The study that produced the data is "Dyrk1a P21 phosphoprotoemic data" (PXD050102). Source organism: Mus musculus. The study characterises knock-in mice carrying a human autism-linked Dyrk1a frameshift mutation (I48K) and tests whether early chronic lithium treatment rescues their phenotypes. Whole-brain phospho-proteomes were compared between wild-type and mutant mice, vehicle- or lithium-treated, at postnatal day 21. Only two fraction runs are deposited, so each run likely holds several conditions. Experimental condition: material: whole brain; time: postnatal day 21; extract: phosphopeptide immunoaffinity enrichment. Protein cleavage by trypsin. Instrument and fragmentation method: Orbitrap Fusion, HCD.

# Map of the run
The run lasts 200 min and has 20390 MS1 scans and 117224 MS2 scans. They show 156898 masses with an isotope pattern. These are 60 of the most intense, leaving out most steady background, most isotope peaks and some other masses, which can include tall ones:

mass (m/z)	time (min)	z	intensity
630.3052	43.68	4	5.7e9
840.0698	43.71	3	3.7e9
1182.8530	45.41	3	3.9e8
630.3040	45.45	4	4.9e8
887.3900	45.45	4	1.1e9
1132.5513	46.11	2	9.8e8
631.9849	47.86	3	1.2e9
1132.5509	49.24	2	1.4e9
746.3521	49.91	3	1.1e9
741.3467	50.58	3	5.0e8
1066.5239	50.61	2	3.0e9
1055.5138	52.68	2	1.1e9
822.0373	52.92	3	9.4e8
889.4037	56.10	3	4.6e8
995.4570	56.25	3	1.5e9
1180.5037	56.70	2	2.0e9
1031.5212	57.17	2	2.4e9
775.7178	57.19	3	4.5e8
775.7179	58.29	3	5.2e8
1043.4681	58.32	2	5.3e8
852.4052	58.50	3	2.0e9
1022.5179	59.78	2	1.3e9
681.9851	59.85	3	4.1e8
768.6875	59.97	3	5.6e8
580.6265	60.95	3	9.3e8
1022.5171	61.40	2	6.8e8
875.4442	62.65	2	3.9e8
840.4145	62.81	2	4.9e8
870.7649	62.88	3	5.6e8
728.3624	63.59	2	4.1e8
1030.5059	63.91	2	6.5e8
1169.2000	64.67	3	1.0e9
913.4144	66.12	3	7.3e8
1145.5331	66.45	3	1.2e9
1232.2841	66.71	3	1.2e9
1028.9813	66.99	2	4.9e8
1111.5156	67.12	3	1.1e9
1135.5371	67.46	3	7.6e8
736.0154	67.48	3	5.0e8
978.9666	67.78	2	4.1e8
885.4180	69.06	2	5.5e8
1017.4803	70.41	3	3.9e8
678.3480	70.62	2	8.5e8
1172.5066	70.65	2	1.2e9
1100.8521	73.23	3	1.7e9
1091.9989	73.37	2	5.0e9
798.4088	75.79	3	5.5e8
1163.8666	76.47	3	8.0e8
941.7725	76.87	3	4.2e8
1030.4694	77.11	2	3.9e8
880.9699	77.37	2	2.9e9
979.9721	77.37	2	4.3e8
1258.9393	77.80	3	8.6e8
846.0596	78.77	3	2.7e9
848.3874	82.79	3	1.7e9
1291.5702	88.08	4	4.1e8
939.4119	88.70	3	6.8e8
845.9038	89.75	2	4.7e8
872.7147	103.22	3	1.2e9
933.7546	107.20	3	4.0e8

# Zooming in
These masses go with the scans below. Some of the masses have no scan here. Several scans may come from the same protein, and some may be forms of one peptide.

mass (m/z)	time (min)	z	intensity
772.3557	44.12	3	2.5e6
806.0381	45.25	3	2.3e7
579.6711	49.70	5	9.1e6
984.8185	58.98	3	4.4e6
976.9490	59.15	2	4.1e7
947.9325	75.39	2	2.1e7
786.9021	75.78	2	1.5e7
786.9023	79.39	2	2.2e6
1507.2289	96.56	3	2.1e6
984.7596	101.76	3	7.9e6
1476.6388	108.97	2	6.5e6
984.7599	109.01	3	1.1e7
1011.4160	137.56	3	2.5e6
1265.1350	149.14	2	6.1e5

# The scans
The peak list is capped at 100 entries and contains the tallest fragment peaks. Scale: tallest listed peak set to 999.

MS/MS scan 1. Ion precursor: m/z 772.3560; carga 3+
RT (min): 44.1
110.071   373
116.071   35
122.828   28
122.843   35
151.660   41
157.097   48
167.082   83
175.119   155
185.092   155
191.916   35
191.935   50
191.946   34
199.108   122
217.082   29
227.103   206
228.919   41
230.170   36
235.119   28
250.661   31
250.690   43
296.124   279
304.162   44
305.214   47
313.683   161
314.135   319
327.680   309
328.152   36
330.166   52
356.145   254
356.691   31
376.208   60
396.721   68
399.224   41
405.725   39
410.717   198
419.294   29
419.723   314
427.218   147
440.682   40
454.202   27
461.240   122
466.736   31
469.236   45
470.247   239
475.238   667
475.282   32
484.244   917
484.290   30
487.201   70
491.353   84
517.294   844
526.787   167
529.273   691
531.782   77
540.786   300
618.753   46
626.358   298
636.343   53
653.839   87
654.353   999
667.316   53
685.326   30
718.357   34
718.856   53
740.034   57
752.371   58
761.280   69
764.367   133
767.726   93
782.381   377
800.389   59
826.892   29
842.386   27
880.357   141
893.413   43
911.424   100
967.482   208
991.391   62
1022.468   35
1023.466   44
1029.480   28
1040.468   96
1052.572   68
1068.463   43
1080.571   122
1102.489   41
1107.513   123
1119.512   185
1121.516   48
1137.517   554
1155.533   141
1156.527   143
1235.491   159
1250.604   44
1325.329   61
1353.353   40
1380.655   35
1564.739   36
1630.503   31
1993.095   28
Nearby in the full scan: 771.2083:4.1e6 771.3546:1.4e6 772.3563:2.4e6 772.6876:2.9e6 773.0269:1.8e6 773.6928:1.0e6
Hits:
- (tmtpro)-PDHPSELPEEPSS(ph)PQER	0.90
- (tmtpro)-PDHPSELPEEPS(ph)SPQER	0.10
The peaks do not settle the modification site.
From: Microtubule-associated protein 2 (Map2, P20357)
Peak labels, assuming the first: {"immonium H": 110.071, "internal PS-CO": 157.097, "internal PS-H2O": 167.082, "y1": 175.119, "internal PS": 185.092, "internal PE-CO": 199.108, "internal SE": 217.082, "internal PE": 227.103, "internal HP": 235.119, "internal PSE-H2O": 296.124, "y2": 304.162, "intact tag": 305.214, "internal PSE": 314.135, "b3++": 327.680, "internal SEL": 330.166, "internal PEE": 356.145, "b4++": 376.208, "b5-H2O++": 410.717, "b5++": 419.723, "internal PSEL": 427.218, "y7++": 440.682, "b6-H2O++": 475.238, "b6++": 484.244, "b2": 517.294, "y4": 529.273, "b7-H2O++": 531.782, "b7++": 540.786, "a3": 626.358, "b3-H2O": 636.343, "b9++": 653.839, "b3": 654.353, "y6-H3PO4": 685.326, "b10++": 718.357, "b10++ isotope": 718.856, "y7-H3PO4": 782.381, "y7": 880.357, "y8-H3PO4": 911.424, "b6": 967.482, "y8-H2O": 991.391, "y9-H3PO4": 1040.468, "a7": 1052.572, "b7": 1080.571, "y10-H3PO4": 1137.517, "y10": 1235.491, "y11-H3PO4": 1250.604}

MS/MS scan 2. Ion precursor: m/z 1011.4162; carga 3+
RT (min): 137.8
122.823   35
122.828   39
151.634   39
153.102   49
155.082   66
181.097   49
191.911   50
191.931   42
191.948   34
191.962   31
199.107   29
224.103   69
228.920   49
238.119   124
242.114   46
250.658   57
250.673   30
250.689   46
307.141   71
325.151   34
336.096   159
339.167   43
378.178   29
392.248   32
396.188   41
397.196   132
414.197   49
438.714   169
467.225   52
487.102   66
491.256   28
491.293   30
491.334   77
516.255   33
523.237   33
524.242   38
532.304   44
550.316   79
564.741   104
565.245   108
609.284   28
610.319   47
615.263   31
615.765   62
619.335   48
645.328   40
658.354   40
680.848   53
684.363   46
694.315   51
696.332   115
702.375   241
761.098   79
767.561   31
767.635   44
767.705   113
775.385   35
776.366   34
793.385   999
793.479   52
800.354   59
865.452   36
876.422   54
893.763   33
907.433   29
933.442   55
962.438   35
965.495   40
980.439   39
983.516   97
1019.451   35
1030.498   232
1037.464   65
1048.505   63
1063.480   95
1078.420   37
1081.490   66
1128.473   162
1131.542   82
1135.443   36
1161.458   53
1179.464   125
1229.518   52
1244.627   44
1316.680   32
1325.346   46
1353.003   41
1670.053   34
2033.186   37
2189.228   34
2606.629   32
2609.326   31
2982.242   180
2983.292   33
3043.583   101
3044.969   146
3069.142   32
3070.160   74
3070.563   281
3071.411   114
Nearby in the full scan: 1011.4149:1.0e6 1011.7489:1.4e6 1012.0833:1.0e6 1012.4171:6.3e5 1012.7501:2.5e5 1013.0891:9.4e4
Hits:
- (tmtpro)-SGTS(ph)T(ph)PTT(ph)PGSTAITPGT(ph)PPSYSSR	0.50
- (tmtpro)-SGTS(ph)T(ph)PT(ph)TPGSTAITPGT(ph)PPSYSSR	0.30
- (tmtpro)-SGTS(ph)T(ph)PTTPGS(ph)TAITPGT(ph)PPSYSSR	0.10
- (tmtpro)-SGTS(ph)T(ph)PTTPGST(ph)AITPGT(ph)PPSYSSR	0.05
The peaks do not settle the modification site.
From: Microtubule-associated protein 2 (Map2, P20357)
Peak labels, assuming the first: {"internal PGS-H2O": 224.103, "internal PGS": 242.114, "internal T(ph)PG": 336.096, "b1": 392.248, "y7++": 397.196, "internal PGSTA": 414.197, "y8-H3PO4++": 438.714, "y9-H3PO4++": 467.225, "b3-H2O": 532.304, "b3": 550.316, "y10++": 564.741, "y10++ isotope": 565.245, "y11++": 615.263, "b4-H3PO4": 619.335, "y6": 696.332, "y7": 793.385, "b5-H3PO4": 800.354, "y8-H3PO4": 876.422, "y9-H3PO4": 933.442, "y10-H3PO4": 1030.498, "b7-H2O": 1078.420, "y10": 1128.473, "y11-H3PO4": 1131.542, "b8-H3PO4": 1179.464, "y11": 1229.518, "y12-H3PO4": 1244.627}

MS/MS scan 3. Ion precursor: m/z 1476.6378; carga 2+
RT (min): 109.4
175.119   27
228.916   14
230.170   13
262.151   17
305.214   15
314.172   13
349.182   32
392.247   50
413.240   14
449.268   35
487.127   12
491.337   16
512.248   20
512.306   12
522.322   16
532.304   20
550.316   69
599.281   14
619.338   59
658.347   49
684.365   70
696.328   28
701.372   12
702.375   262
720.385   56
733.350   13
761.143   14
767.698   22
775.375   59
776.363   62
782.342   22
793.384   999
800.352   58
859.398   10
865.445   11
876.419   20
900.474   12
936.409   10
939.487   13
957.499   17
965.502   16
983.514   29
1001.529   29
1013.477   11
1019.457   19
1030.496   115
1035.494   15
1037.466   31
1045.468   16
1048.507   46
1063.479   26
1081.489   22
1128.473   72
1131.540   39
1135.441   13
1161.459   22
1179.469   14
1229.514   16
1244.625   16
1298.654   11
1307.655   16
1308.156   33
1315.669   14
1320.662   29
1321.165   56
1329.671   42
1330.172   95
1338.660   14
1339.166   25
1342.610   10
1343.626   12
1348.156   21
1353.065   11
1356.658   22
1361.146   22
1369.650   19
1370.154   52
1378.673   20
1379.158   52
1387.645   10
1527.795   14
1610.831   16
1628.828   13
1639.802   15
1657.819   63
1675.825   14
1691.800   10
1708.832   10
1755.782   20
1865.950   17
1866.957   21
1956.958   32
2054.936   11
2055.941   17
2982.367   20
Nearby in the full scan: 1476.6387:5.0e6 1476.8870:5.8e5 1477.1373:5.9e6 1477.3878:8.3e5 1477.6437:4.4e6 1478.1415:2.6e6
Hits:
- (tmtpro)-SGTS(ph)T(ph)PTTPGSTAITPGT(ph)PPSYSSR	0.60
- (tmtpro)-SGTS(ph)TPTT(ph)PGSTAITPGT(ph)PPSYSSR	0.15
- (tmtpro)-SGTST(ph)PTT(ph)PGSTAITPGT(ph)PPSYSSR	0.10
- (tmtpro)-SGTS(ph)TPT(ph)TPGSTAITPGT(ph)PPSYSSR	0.05
The peaks do not settle the modification site.
From: Microtubule-associated protein 2 (Map2, P20357)
Peak labels, assuming the first: {"y1": 175.119, "y2": 262.151, "intact tag": 305.214, "y3": 349.182, "b1": 392.247, "b2": 449.268, "y4": 512.248, "a3": 522.322, "b3-H2O": 532.304, "b3": 550.316, "y5": 599.281, "b4-H3PO4": 619.338, "y13-H3PO4++": 658.347, "y6": 696.328, "y7-H2O": 775.375, "y7-NH3": 776.363, "y7": 793.384, "b5-H3PO4": 800.352, "y8-H3PO4": 876.419, "y20-NH3++": 1019.457, "y10-H3PO4": 1030.496, "y10": 1128.473, "y11-H3PO4": 1131.540, "b8-H2O": 1179.469, "y11": 1229.514, "y12-H3PO4": 1244.625, "y13-H3PO4": 1315.669, "y12": 1342.610, "y17-H3PO4": 1657.819, "y17": 1755.782, "y20-H3PO4": 1956.958, "y20": 2054.936, "y20 isotope": 2055.941}

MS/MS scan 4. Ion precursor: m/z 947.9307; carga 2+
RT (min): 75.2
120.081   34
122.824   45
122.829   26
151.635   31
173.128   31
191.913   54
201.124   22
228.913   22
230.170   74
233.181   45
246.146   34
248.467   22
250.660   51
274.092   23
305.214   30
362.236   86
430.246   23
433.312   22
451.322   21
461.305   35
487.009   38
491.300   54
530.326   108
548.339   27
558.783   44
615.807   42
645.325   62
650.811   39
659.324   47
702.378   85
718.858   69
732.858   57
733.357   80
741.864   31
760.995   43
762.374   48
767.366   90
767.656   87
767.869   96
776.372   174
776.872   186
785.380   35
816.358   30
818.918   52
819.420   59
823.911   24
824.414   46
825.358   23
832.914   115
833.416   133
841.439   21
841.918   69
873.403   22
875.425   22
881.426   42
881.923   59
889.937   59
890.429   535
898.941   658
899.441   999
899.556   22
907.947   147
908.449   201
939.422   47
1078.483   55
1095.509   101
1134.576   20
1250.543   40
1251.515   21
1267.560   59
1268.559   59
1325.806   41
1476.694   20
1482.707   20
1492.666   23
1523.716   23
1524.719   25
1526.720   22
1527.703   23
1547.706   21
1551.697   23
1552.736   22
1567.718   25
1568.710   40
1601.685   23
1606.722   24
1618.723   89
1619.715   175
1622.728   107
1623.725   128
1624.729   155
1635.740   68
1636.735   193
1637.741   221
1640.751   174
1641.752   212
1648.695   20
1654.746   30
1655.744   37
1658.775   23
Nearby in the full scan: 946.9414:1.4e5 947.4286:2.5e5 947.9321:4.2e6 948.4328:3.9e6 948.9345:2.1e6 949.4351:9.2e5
Hits:
- (tmtpro)-GVS(ph)GDREENSFSLN	0.99
From: Microtubule-associated protein 2 (Map2, P20357)
Peak labels: {"immonium F": 120.081, "y2": 246.146, "intact tag": 305.214, "b1": 362.236, "a2": 433.312, "b2": 461.305, "b3-H3PO4": 530.326, "b8-H3PO4++": 558.783, "b9-H3PO4++": 615.807, "b10-H3PO4++": 659.324, "b5-H3PO4": 702.378, "b11-H3PO4++": 732.858, "b11-H3PO4++ isotope": 733.357, "b12-H3PO4++": 776.372, "b12-H3PO4++ isotope": 776.872, "b12-H2O++": 816.358, "b12++": 825.358, "b13-H3PO4++": 832.914, "b13-H3PO4++ isotope": 833.416, "prec-H3PO4++": 898.941, "prec-H3PO4++ isotope": 899.441, "y9-NH3": 1078.483, "y9": 1095.509, "y11-NH3": 1250.543, "y11": 1267.560, "y11 isotope": 1268.559}

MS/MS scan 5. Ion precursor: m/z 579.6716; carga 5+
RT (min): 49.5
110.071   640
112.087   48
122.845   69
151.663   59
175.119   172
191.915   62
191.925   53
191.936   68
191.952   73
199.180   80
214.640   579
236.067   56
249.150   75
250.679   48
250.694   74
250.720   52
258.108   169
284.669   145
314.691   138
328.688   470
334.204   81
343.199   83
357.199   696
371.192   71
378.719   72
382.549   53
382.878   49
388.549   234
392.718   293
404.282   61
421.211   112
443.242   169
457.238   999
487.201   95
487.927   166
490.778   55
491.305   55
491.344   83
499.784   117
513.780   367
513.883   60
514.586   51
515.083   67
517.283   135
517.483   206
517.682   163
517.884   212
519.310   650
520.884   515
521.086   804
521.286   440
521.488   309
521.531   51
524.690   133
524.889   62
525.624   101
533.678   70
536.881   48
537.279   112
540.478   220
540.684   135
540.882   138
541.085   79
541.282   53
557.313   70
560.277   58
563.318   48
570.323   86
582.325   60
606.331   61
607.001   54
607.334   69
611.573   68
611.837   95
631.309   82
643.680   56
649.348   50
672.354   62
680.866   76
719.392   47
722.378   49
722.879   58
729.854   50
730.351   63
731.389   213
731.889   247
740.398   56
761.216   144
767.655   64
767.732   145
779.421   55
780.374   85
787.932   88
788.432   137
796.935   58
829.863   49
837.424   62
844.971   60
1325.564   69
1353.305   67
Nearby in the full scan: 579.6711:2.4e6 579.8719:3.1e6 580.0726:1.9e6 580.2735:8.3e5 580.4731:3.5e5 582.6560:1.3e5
Hits:
- (tmtpro)-VDHGAEIITQS(ph)PSRSS(ph)VAS(ph)PRR	0.20
- (tmtpro)-VDHGAEIITQS(ph)PSRS(ph)SVAS(ph)PRR	0.20
- (tmtpro)-VDHGAEIITQS(ph)PS(ph)RSSVAS(ph)PRR	0.15
- (tmtpro)-VDHGAEIIT(ph)QSPSRSS(ph)VAS(ph)PRR	0.10
The peaks do not settle the modification site.
From: Microtubule-associated protein 2 (Map2, P20357), if the peptide is right
Peak labels, assuming the first: {"immonium H": 110.071, "immonium R-NH3": 112.087, "y1": 175.119, "y3++": 214.640, "y4-H3PO4++": 249.150, "internal GAE": 258.108, "y5-H3PO4++": 284.669, "b3++": 328.688, "y6-H3PO4++": 334.204, "internal ITQ": 343.199, "b4++": 357.199, "internal GAEI": 371.192, "b5++": 392.718, "b1": 404.282, "b6++": 457.238, "b7++": 513.780, "b2": 519.310, "b8++": 570.323, "b9-H2O++": 611.837, "y11-H3PO4++": 631.309, "b11-H3PO4++": 719.392}

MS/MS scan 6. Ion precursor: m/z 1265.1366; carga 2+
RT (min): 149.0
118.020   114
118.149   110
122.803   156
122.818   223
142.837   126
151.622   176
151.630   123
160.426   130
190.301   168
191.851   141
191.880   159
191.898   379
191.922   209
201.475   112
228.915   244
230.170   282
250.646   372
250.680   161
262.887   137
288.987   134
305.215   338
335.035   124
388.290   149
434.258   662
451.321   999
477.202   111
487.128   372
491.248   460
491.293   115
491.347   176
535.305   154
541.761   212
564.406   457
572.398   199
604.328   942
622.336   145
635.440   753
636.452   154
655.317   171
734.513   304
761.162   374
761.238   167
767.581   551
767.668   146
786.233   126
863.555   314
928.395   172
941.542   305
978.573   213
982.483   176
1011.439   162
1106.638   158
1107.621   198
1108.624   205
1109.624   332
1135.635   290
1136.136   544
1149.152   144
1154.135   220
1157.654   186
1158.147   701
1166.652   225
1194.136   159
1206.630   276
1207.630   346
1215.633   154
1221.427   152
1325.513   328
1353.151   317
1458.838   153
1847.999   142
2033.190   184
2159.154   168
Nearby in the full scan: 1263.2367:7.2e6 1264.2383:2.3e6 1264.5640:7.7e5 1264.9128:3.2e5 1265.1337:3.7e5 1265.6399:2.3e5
Hits:
- (tmtpro)-ETS(ph)PETS(ph)LIQDEVALK(tmtpro) with an M+1 precursor	0.55
- (tmtpro)-ETS(ph)PET(ph)SLIQDEVALK(tmtpro) with an M+1 precursor	0.40
The peaks do not settle the modification site.
From: Microtubule-associated protein 2 (Map2, P20357)
Peak labels, assuming the first: {"intact tag": 305.215, "b1": 434.258, "y1": 451.321, "b2": 535.305, "y2": 564.406, "b3-H3PO4": 604.328, "y3": 635.440, "y4": 734.513, "y5": 863.555, "b5": 928.395, "y6": 978.573, "b6-H2O": 1011.439, "y7": 1106.638, "prec-H3PO4++": 1215.633}

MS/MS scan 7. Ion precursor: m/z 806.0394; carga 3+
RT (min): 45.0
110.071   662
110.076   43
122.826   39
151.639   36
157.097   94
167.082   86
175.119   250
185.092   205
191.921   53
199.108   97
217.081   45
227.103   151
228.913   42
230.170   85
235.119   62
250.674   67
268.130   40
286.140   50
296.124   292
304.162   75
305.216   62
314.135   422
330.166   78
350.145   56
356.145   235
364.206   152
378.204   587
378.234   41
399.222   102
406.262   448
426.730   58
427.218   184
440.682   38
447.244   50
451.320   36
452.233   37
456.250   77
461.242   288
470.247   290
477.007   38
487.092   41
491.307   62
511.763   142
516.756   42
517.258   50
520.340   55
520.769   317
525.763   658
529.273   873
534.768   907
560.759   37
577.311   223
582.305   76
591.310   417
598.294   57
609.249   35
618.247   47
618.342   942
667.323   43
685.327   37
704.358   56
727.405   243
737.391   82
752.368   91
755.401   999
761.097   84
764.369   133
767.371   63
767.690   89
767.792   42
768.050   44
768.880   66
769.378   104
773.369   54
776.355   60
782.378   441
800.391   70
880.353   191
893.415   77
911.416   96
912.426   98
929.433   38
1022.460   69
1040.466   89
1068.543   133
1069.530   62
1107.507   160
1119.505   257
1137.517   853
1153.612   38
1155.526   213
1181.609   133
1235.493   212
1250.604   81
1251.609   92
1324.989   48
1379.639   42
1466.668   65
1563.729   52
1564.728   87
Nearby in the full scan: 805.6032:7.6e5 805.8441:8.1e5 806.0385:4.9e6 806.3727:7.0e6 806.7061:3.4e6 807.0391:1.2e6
Against scan 1, this peptide measures about 101.05 Da heavier. The peaks in common include that scan's y1, y2, y4, y7, y7++ and y10. Moved by the same mass, divided by the ion's charge: that scan's b2 to 618.342 (b3 here), b3 to 755.401 (b4 here), b3++ to 378.204 (b4++ here), b4++ to 426.730 (b5++ here), b5++ to 470.247 (b6++ here).
Hits:
- (tmtpro)-TPDHPSELPEEPSS(ph)PQER	0.95
From: Microtubule-associated protein 2 (Map2, P20357)
Peak labels: {"immonium H": 110.071, "internal PS-CO": 157.097, "internal PS-H2O": 167.082, "y1": 175.119, "internal PS": 185.092, "internal PE-CO": 199.108, "internal SE": 217.081, "internal PE": 227.103, "internal HP": 235.119, "internal PSE-H2O": 296.124, "y2": 304.162, "intact tag": 305.216, "internal PSE": 314.135, "internal SEL": 330.166, "internal PDH": 350.145, "internal PEE": 356.145, "b4++": 378.204, "b1": 406.262, "b5++": 426.730, "internal PSEL": 427.218, "y7++": 440.682, "b6-H2O++": 461.242, "b6++": 470.247, "b7-H2O++": 525.763, "y4": 529.273, "b7++": 534.768, "b8-H2O++": 582.305, "b8++": 591.310, "y5-H3PO4": 598.294, "y10-H2O++": 609.249, "y10++": 618.247, "b3": 618.342, "y6-H3PO4": 685.327, "b10++": 704.358, "a4": 727.405, "b4-H2O": 737.391, "b4": 755.401, "b11++": 768.880, "b11++ isotope": 769.378, "y7-H3PO4": 782.378, "y7": 880.353, "y8-H3PO4": 911.416, "y8-H3PO4 isotope": 912.426, "y9-H3PO4": 1040.466, "y10-H3PO4": 1137.517, "a8": 1153.612, "b8": 1181.609, "y10": 1235.493, "y11-H3PO4": 1250.604, "y11-H3PO4 isotope": 1251.609, "y12-H3PO4": 1379.639, "y13-H3PO4": 1466.668, "y14-H3PO4": 1563.729, "y14-H3PO4 isotope": 1564.728}

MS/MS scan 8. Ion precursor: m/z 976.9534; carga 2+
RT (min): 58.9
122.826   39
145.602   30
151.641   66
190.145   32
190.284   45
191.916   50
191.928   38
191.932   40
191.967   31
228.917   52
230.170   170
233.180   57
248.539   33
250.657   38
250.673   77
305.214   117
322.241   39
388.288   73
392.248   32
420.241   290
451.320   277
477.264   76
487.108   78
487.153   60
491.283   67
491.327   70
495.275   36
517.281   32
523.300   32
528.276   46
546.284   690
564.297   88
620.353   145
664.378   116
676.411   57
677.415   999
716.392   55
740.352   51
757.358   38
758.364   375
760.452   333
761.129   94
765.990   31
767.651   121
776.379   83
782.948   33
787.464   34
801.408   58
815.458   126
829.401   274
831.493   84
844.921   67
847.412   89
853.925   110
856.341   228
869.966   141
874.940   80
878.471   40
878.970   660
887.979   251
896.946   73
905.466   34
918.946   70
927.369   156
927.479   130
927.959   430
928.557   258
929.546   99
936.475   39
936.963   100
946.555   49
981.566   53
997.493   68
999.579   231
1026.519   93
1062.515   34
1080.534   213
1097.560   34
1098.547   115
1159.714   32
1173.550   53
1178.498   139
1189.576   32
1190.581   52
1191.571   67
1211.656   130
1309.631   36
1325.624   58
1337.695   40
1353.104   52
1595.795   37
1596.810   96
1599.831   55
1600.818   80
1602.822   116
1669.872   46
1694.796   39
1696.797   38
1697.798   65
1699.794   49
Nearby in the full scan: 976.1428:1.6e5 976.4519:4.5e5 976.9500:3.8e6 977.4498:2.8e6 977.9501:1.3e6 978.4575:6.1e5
Hits:
- (tmtpro)-DGS(ph)PDAPAT(ph)PEK(tmtpro)	0.99
From: Microtubule-associated protein 2 (Map2, P20357)
Peak labels: {"intact tag": 305.214, "a1": 392.248, "b1": 420.241, "y1": 451.320, "b2": 477.264, "b3-H3PO4": 546.284, "y3": 677.415, "b5-H3PO4": 758.364, "y4-H3PO4": 760.452, "b6-H3PO4": 829.401, "y5-H3PO4": 831.493, "b5": 856.341, "b6": 927.369, "prec-H3PO4++": 927.959, "b8-H3PO4": 997.493, "y7-H3PO4": 999.579, "y6": 1026.519, "y7-NH3": 1080.534, "y7": 1097.560, "b9-H3PO4": 1178.498, "y9-H3PO4": 1211.656, "y9": 1309.631}

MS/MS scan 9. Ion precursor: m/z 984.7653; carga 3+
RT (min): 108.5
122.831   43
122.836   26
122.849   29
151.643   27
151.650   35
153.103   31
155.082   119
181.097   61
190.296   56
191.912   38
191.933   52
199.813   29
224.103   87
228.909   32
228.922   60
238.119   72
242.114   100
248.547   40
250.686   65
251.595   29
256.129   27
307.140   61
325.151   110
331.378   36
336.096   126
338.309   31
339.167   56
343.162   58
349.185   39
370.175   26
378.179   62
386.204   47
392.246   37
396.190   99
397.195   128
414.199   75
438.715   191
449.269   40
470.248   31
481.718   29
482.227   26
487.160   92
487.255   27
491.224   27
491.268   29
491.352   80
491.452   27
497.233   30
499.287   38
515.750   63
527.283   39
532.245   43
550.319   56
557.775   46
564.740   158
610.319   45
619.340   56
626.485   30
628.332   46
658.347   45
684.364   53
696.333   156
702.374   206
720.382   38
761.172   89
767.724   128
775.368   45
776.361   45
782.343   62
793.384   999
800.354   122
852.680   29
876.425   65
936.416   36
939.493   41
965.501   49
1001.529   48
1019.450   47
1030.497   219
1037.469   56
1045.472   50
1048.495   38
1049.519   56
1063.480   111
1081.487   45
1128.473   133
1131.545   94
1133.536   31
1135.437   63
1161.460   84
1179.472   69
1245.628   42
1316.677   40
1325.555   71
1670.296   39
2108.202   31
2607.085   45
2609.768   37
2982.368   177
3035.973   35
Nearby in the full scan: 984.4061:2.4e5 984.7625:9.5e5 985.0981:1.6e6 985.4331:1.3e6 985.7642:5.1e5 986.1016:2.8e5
Hits:
- (tmtpro)-SGTS(ph)T(ph)PTTPGSTAITPGT(ph)PPSYSSR	0.40
- (tmtpro)-SGTS(ph)TPTT(ph)PGSTAITPGT(ph)PPSYSSR	0.35
- (tmtpro)-SGTS(ph)TPT(ph)TPGSTAITPGT(ph)PPSYSSR	0.10
- (tmtpro)-SGTST(ph)PT(ph)TPGSTAITPGT(ph)PPSYSSR	0.10
The peaks do not settle the modification site.
From: Microtubule-associated protein 2 (Map2, P20357)
Peak labels, assuming the first: {"internal PG": 155.082, "internal PGS-H2O": 224.103, "internal TPG-H2O": 238.119, "internal PGS": 242.114, "internal TPG": 256.129, "internal PGT(ph)": 336.096, "internal TPGS": 343.162, "y3": 349.185, "b1": 392.246, "y7++": 397.195, "internal PGSTA": 414.199, "y8-H3PO4++": 438.715, "b2": 449.269, "y10-H3PO4++": 515.750, "internal PGSTAI": 527.283, "internal PPSYS": 532.245, "b3": 550.319, "y10++": 564.740, "b4-H3PO4": 619.340, "y6": 696.333, "y7-H2O": 775.368, "y7-NH3": 776.361, "y7": 793.384, "b5-H3PO4": 800.354, "y8-H3PO4": 876.425, "y10-H3PO4": 1030.497, "y10": 1128.473, "y11-H3PO4": 1131.545, "b8-H2O": 1179.472}

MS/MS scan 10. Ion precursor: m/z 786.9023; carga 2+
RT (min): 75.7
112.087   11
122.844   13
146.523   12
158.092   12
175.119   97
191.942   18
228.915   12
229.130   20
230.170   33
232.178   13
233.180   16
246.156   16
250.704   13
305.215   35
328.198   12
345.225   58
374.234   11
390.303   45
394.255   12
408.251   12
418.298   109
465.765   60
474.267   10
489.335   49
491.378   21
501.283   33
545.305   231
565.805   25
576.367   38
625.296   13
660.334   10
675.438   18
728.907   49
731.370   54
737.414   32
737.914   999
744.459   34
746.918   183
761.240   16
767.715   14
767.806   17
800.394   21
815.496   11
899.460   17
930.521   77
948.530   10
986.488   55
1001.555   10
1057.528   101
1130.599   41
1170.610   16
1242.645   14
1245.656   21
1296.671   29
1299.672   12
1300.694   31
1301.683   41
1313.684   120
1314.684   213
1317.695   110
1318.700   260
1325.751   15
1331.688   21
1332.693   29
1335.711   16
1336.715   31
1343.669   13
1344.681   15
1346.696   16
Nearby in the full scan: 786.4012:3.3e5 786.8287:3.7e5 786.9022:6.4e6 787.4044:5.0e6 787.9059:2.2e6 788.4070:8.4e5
Hits:
- (tmtpro)-LASVS(ph)ADAEVAR	0.99
From: Microtubule-associated protein 2 (Map2, P20357)
Peak labels: {"immonium R-NH3": 112.087, "y1-NH3": 158.092, "y1": 175.119, "y2-NH3": 229.130, "y2": 246.156, "intact tag": 305.215, "y3-NH3": 328.198, "y3": 345.225, "a1": 390.303, "b1": 418.298, "y4": 474.267, "b2": 489.335, "y5": 545.305, "b3": 576.367, "y6": 660.334, "b4": 675.438, "y7": 731.370, "prec-H3PO4++": 737.914, "b5-H3PO4": 744.459, "y8-H3PO4": 800.394, "b6-H3PO4": 815.496, "y9-H3PO4": 899.460, "b7-H3PO4": 930.521, "y10-H3PO4": 986.488, "b8-H3PO4": 1001.555, "y11-H3PO4": 1057.528, "b9-H3PO4": 1130.599}

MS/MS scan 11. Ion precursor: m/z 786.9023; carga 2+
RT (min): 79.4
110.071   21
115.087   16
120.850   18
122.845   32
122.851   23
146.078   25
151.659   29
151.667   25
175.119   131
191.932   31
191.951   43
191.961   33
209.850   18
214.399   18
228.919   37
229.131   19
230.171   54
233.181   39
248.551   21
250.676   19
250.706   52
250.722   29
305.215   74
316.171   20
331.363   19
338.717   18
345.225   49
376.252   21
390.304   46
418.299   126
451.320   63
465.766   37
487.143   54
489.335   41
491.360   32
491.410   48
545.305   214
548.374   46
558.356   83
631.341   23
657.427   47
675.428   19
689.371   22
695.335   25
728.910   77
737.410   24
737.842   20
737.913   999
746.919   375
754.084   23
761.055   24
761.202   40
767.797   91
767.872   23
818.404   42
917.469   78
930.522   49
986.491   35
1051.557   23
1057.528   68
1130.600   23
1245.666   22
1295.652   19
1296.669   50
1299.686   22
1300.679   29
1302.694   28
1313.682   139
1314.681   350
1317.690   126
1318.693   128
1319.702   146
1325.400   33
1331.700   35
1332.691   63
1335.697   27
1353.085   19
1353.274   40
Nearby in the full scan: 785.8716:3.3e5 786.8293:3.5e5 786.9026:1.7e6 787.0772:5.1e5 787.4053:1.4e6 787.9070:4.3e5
Same precursor as scan 10, but 4 min later. A modification may sit on another residue here, which would move the fragments between the two sites. The peaks in common include that scan's b1, b2, y1, y3 and y5.
Hits:
- (tmtpro)-LAS(ph)VSADAEVAR	0.99
From: Microtubule-associated protein 2 (Map2, P20357)
Peak labels: {"y1": 175.119, "y2-NH3": 229.131, "intact tag": 305.215, "y3": 345.225, "a1": 390.304, "b1": 418.299, "b2": 489.335, "y5": 545.305, "b3-H3PO4": 558.356, "b4-H3PO4": 657.427, "prec-H3PO4++": 737.913, "y8": 818.404, "y9": 917.469, "b7-H3PO4": 930.522, "y10-H3PO4": 986.491, "y11-H3PO4": 1057.528, "b9-H3PO4": 1130.600}

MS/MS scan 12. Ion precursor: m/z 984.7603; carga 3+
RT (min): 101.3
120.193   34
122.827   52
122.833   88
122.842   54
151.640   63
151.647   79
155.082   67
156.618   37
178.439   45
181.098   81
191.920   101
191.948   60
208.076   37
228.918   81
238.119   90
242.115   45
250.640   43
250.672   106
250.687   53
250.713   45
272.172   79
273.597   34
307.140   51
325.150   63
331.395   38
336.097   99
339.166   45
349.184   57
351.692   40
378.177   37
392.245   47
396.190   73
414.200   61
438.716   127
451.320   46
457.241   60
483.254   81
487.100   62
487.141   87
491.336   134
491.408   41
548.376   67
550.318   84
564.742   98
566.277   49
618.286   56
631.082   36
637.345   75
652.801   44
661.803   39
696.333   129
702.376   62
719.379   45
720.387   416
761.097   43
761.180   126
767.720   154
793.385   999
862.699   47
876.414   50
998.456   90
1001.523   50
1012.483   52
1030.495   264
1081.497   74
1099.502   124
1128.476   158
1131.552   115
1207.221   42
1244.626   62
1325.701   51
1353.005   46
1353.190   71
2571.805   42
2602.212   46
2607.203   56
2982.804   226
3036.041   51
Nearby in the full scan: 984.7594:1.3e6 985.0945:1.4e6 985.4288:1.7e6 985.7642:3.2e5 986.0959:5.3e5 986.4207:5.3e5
Hits:
- (tmtpro)-SGTST(ph)PTT(ph)PGSTAITPGT(ph)PPSYSSR	0.55
- (tmtpro)-SGTST(ph)PT(ph)TPGSTAITPGT(ph)PPSYSSR	0.30
- (tmtpro)-SGTST(ph)PTTPGS(ph)TAITPGT(ph)PPSYSSR	0.05
- (tmtpro)-SGTST(ph)PTTPGST(ph)AITPGT(ph)PPSYSSR	0.05
The peaks do not settle the modification site.
From: Microtubule-associated protein 2 (Map2, P20357)
Peak labels, assuming the first: {"internal PG": 155.082, "internal PGS": 242.115, "internal T(ph)PG": 336.097, "y3": 349.184, "b1": 392.245, "internal PGSTA": 414.200, "y8-H3PO4++": 438.716, "b3": 550.318, "y10++": 564.742, "y11-H3PO4++": 566.277, "b4": 637.345, "y6": 696.333, "b5-H3PO4": 720.387, "y7": 793.385, "b7-H2O": 998.456, "y10-H3PO4": 1030.495, "b8-H3PO4": 1099.502, "y10": 1128.476, "y11-H3PO4": 1131.552, "y12-H3PO4": 1244.626}

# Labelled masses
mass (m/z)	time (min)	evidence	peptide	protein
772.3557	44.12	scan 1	(tmtpro)-PDHPSELPEEPSS(ph)PQER (site uncertain)	Map2
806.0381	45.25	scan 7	(tmtpro)-TPDHPSELPEEPSS(ph)PQER	Map2
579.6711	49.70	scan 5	(tmtpro)-VDHGAEIITQS(ph)PSRSS(ph)VAS(ph)PRR (only a guess)	Map2, if the peptide is right
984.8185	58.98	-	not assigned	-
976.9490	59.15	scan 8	(tmtpro)-DGS(ph)PDAPAT(ph)PEK(tmtpro)	Map2
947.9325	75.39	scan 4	(tmtpro)-GVS(ph)GDREENSFSLN	Map2
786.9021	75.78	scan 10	(tmtpro)-LASVS(ph)ADAEVAR	Map2
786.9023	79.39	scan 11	(tmtpro)-LAS(ph)VSADAEVAR	Map2
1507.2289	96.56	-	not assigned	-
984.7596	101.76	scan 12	(tmtpro)-SGTST(ph)PTT(ph)PGSTAITPGT(ph)PPSYSSR (site uncertain)	Map2
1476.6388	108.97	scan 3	(tmtpro)-SGTS(ph)T(ph)PTTPGSTAITPGT(ph)PPSYSSR (site uncertain)	Map2
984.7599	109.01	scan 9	(tmtpro)-SGTS(ph)T(ph)PTTPGSTAITPGT(ph)PPSYSSR (site uncertain)	Map2
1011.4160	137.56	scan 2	(tmtpro)-SGTS(ph)T(ph)PTT(ph)PGSTAITPGT(ph)PPSYSSR (site uncertain)	Map2
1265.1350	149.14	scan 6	(tmtpro)-ETS(ph)PETS(ph)LIQDEVALK(tmtpro) with an M+1 precursor (site uncertain)	Map2

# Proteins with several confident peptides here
- Scans 1, 2, 3, 4, 6, 7, 8, 9, 10, 11 and 12: 7 peptides of Microtubule-associated protein 2 (Map2, P20357). These scans cover residues 642-659, 821-832, 1159-1174, 1350-1361, 1558-1571 and 1592-1616 of its 1828 residues. Scan 5 may belong here too.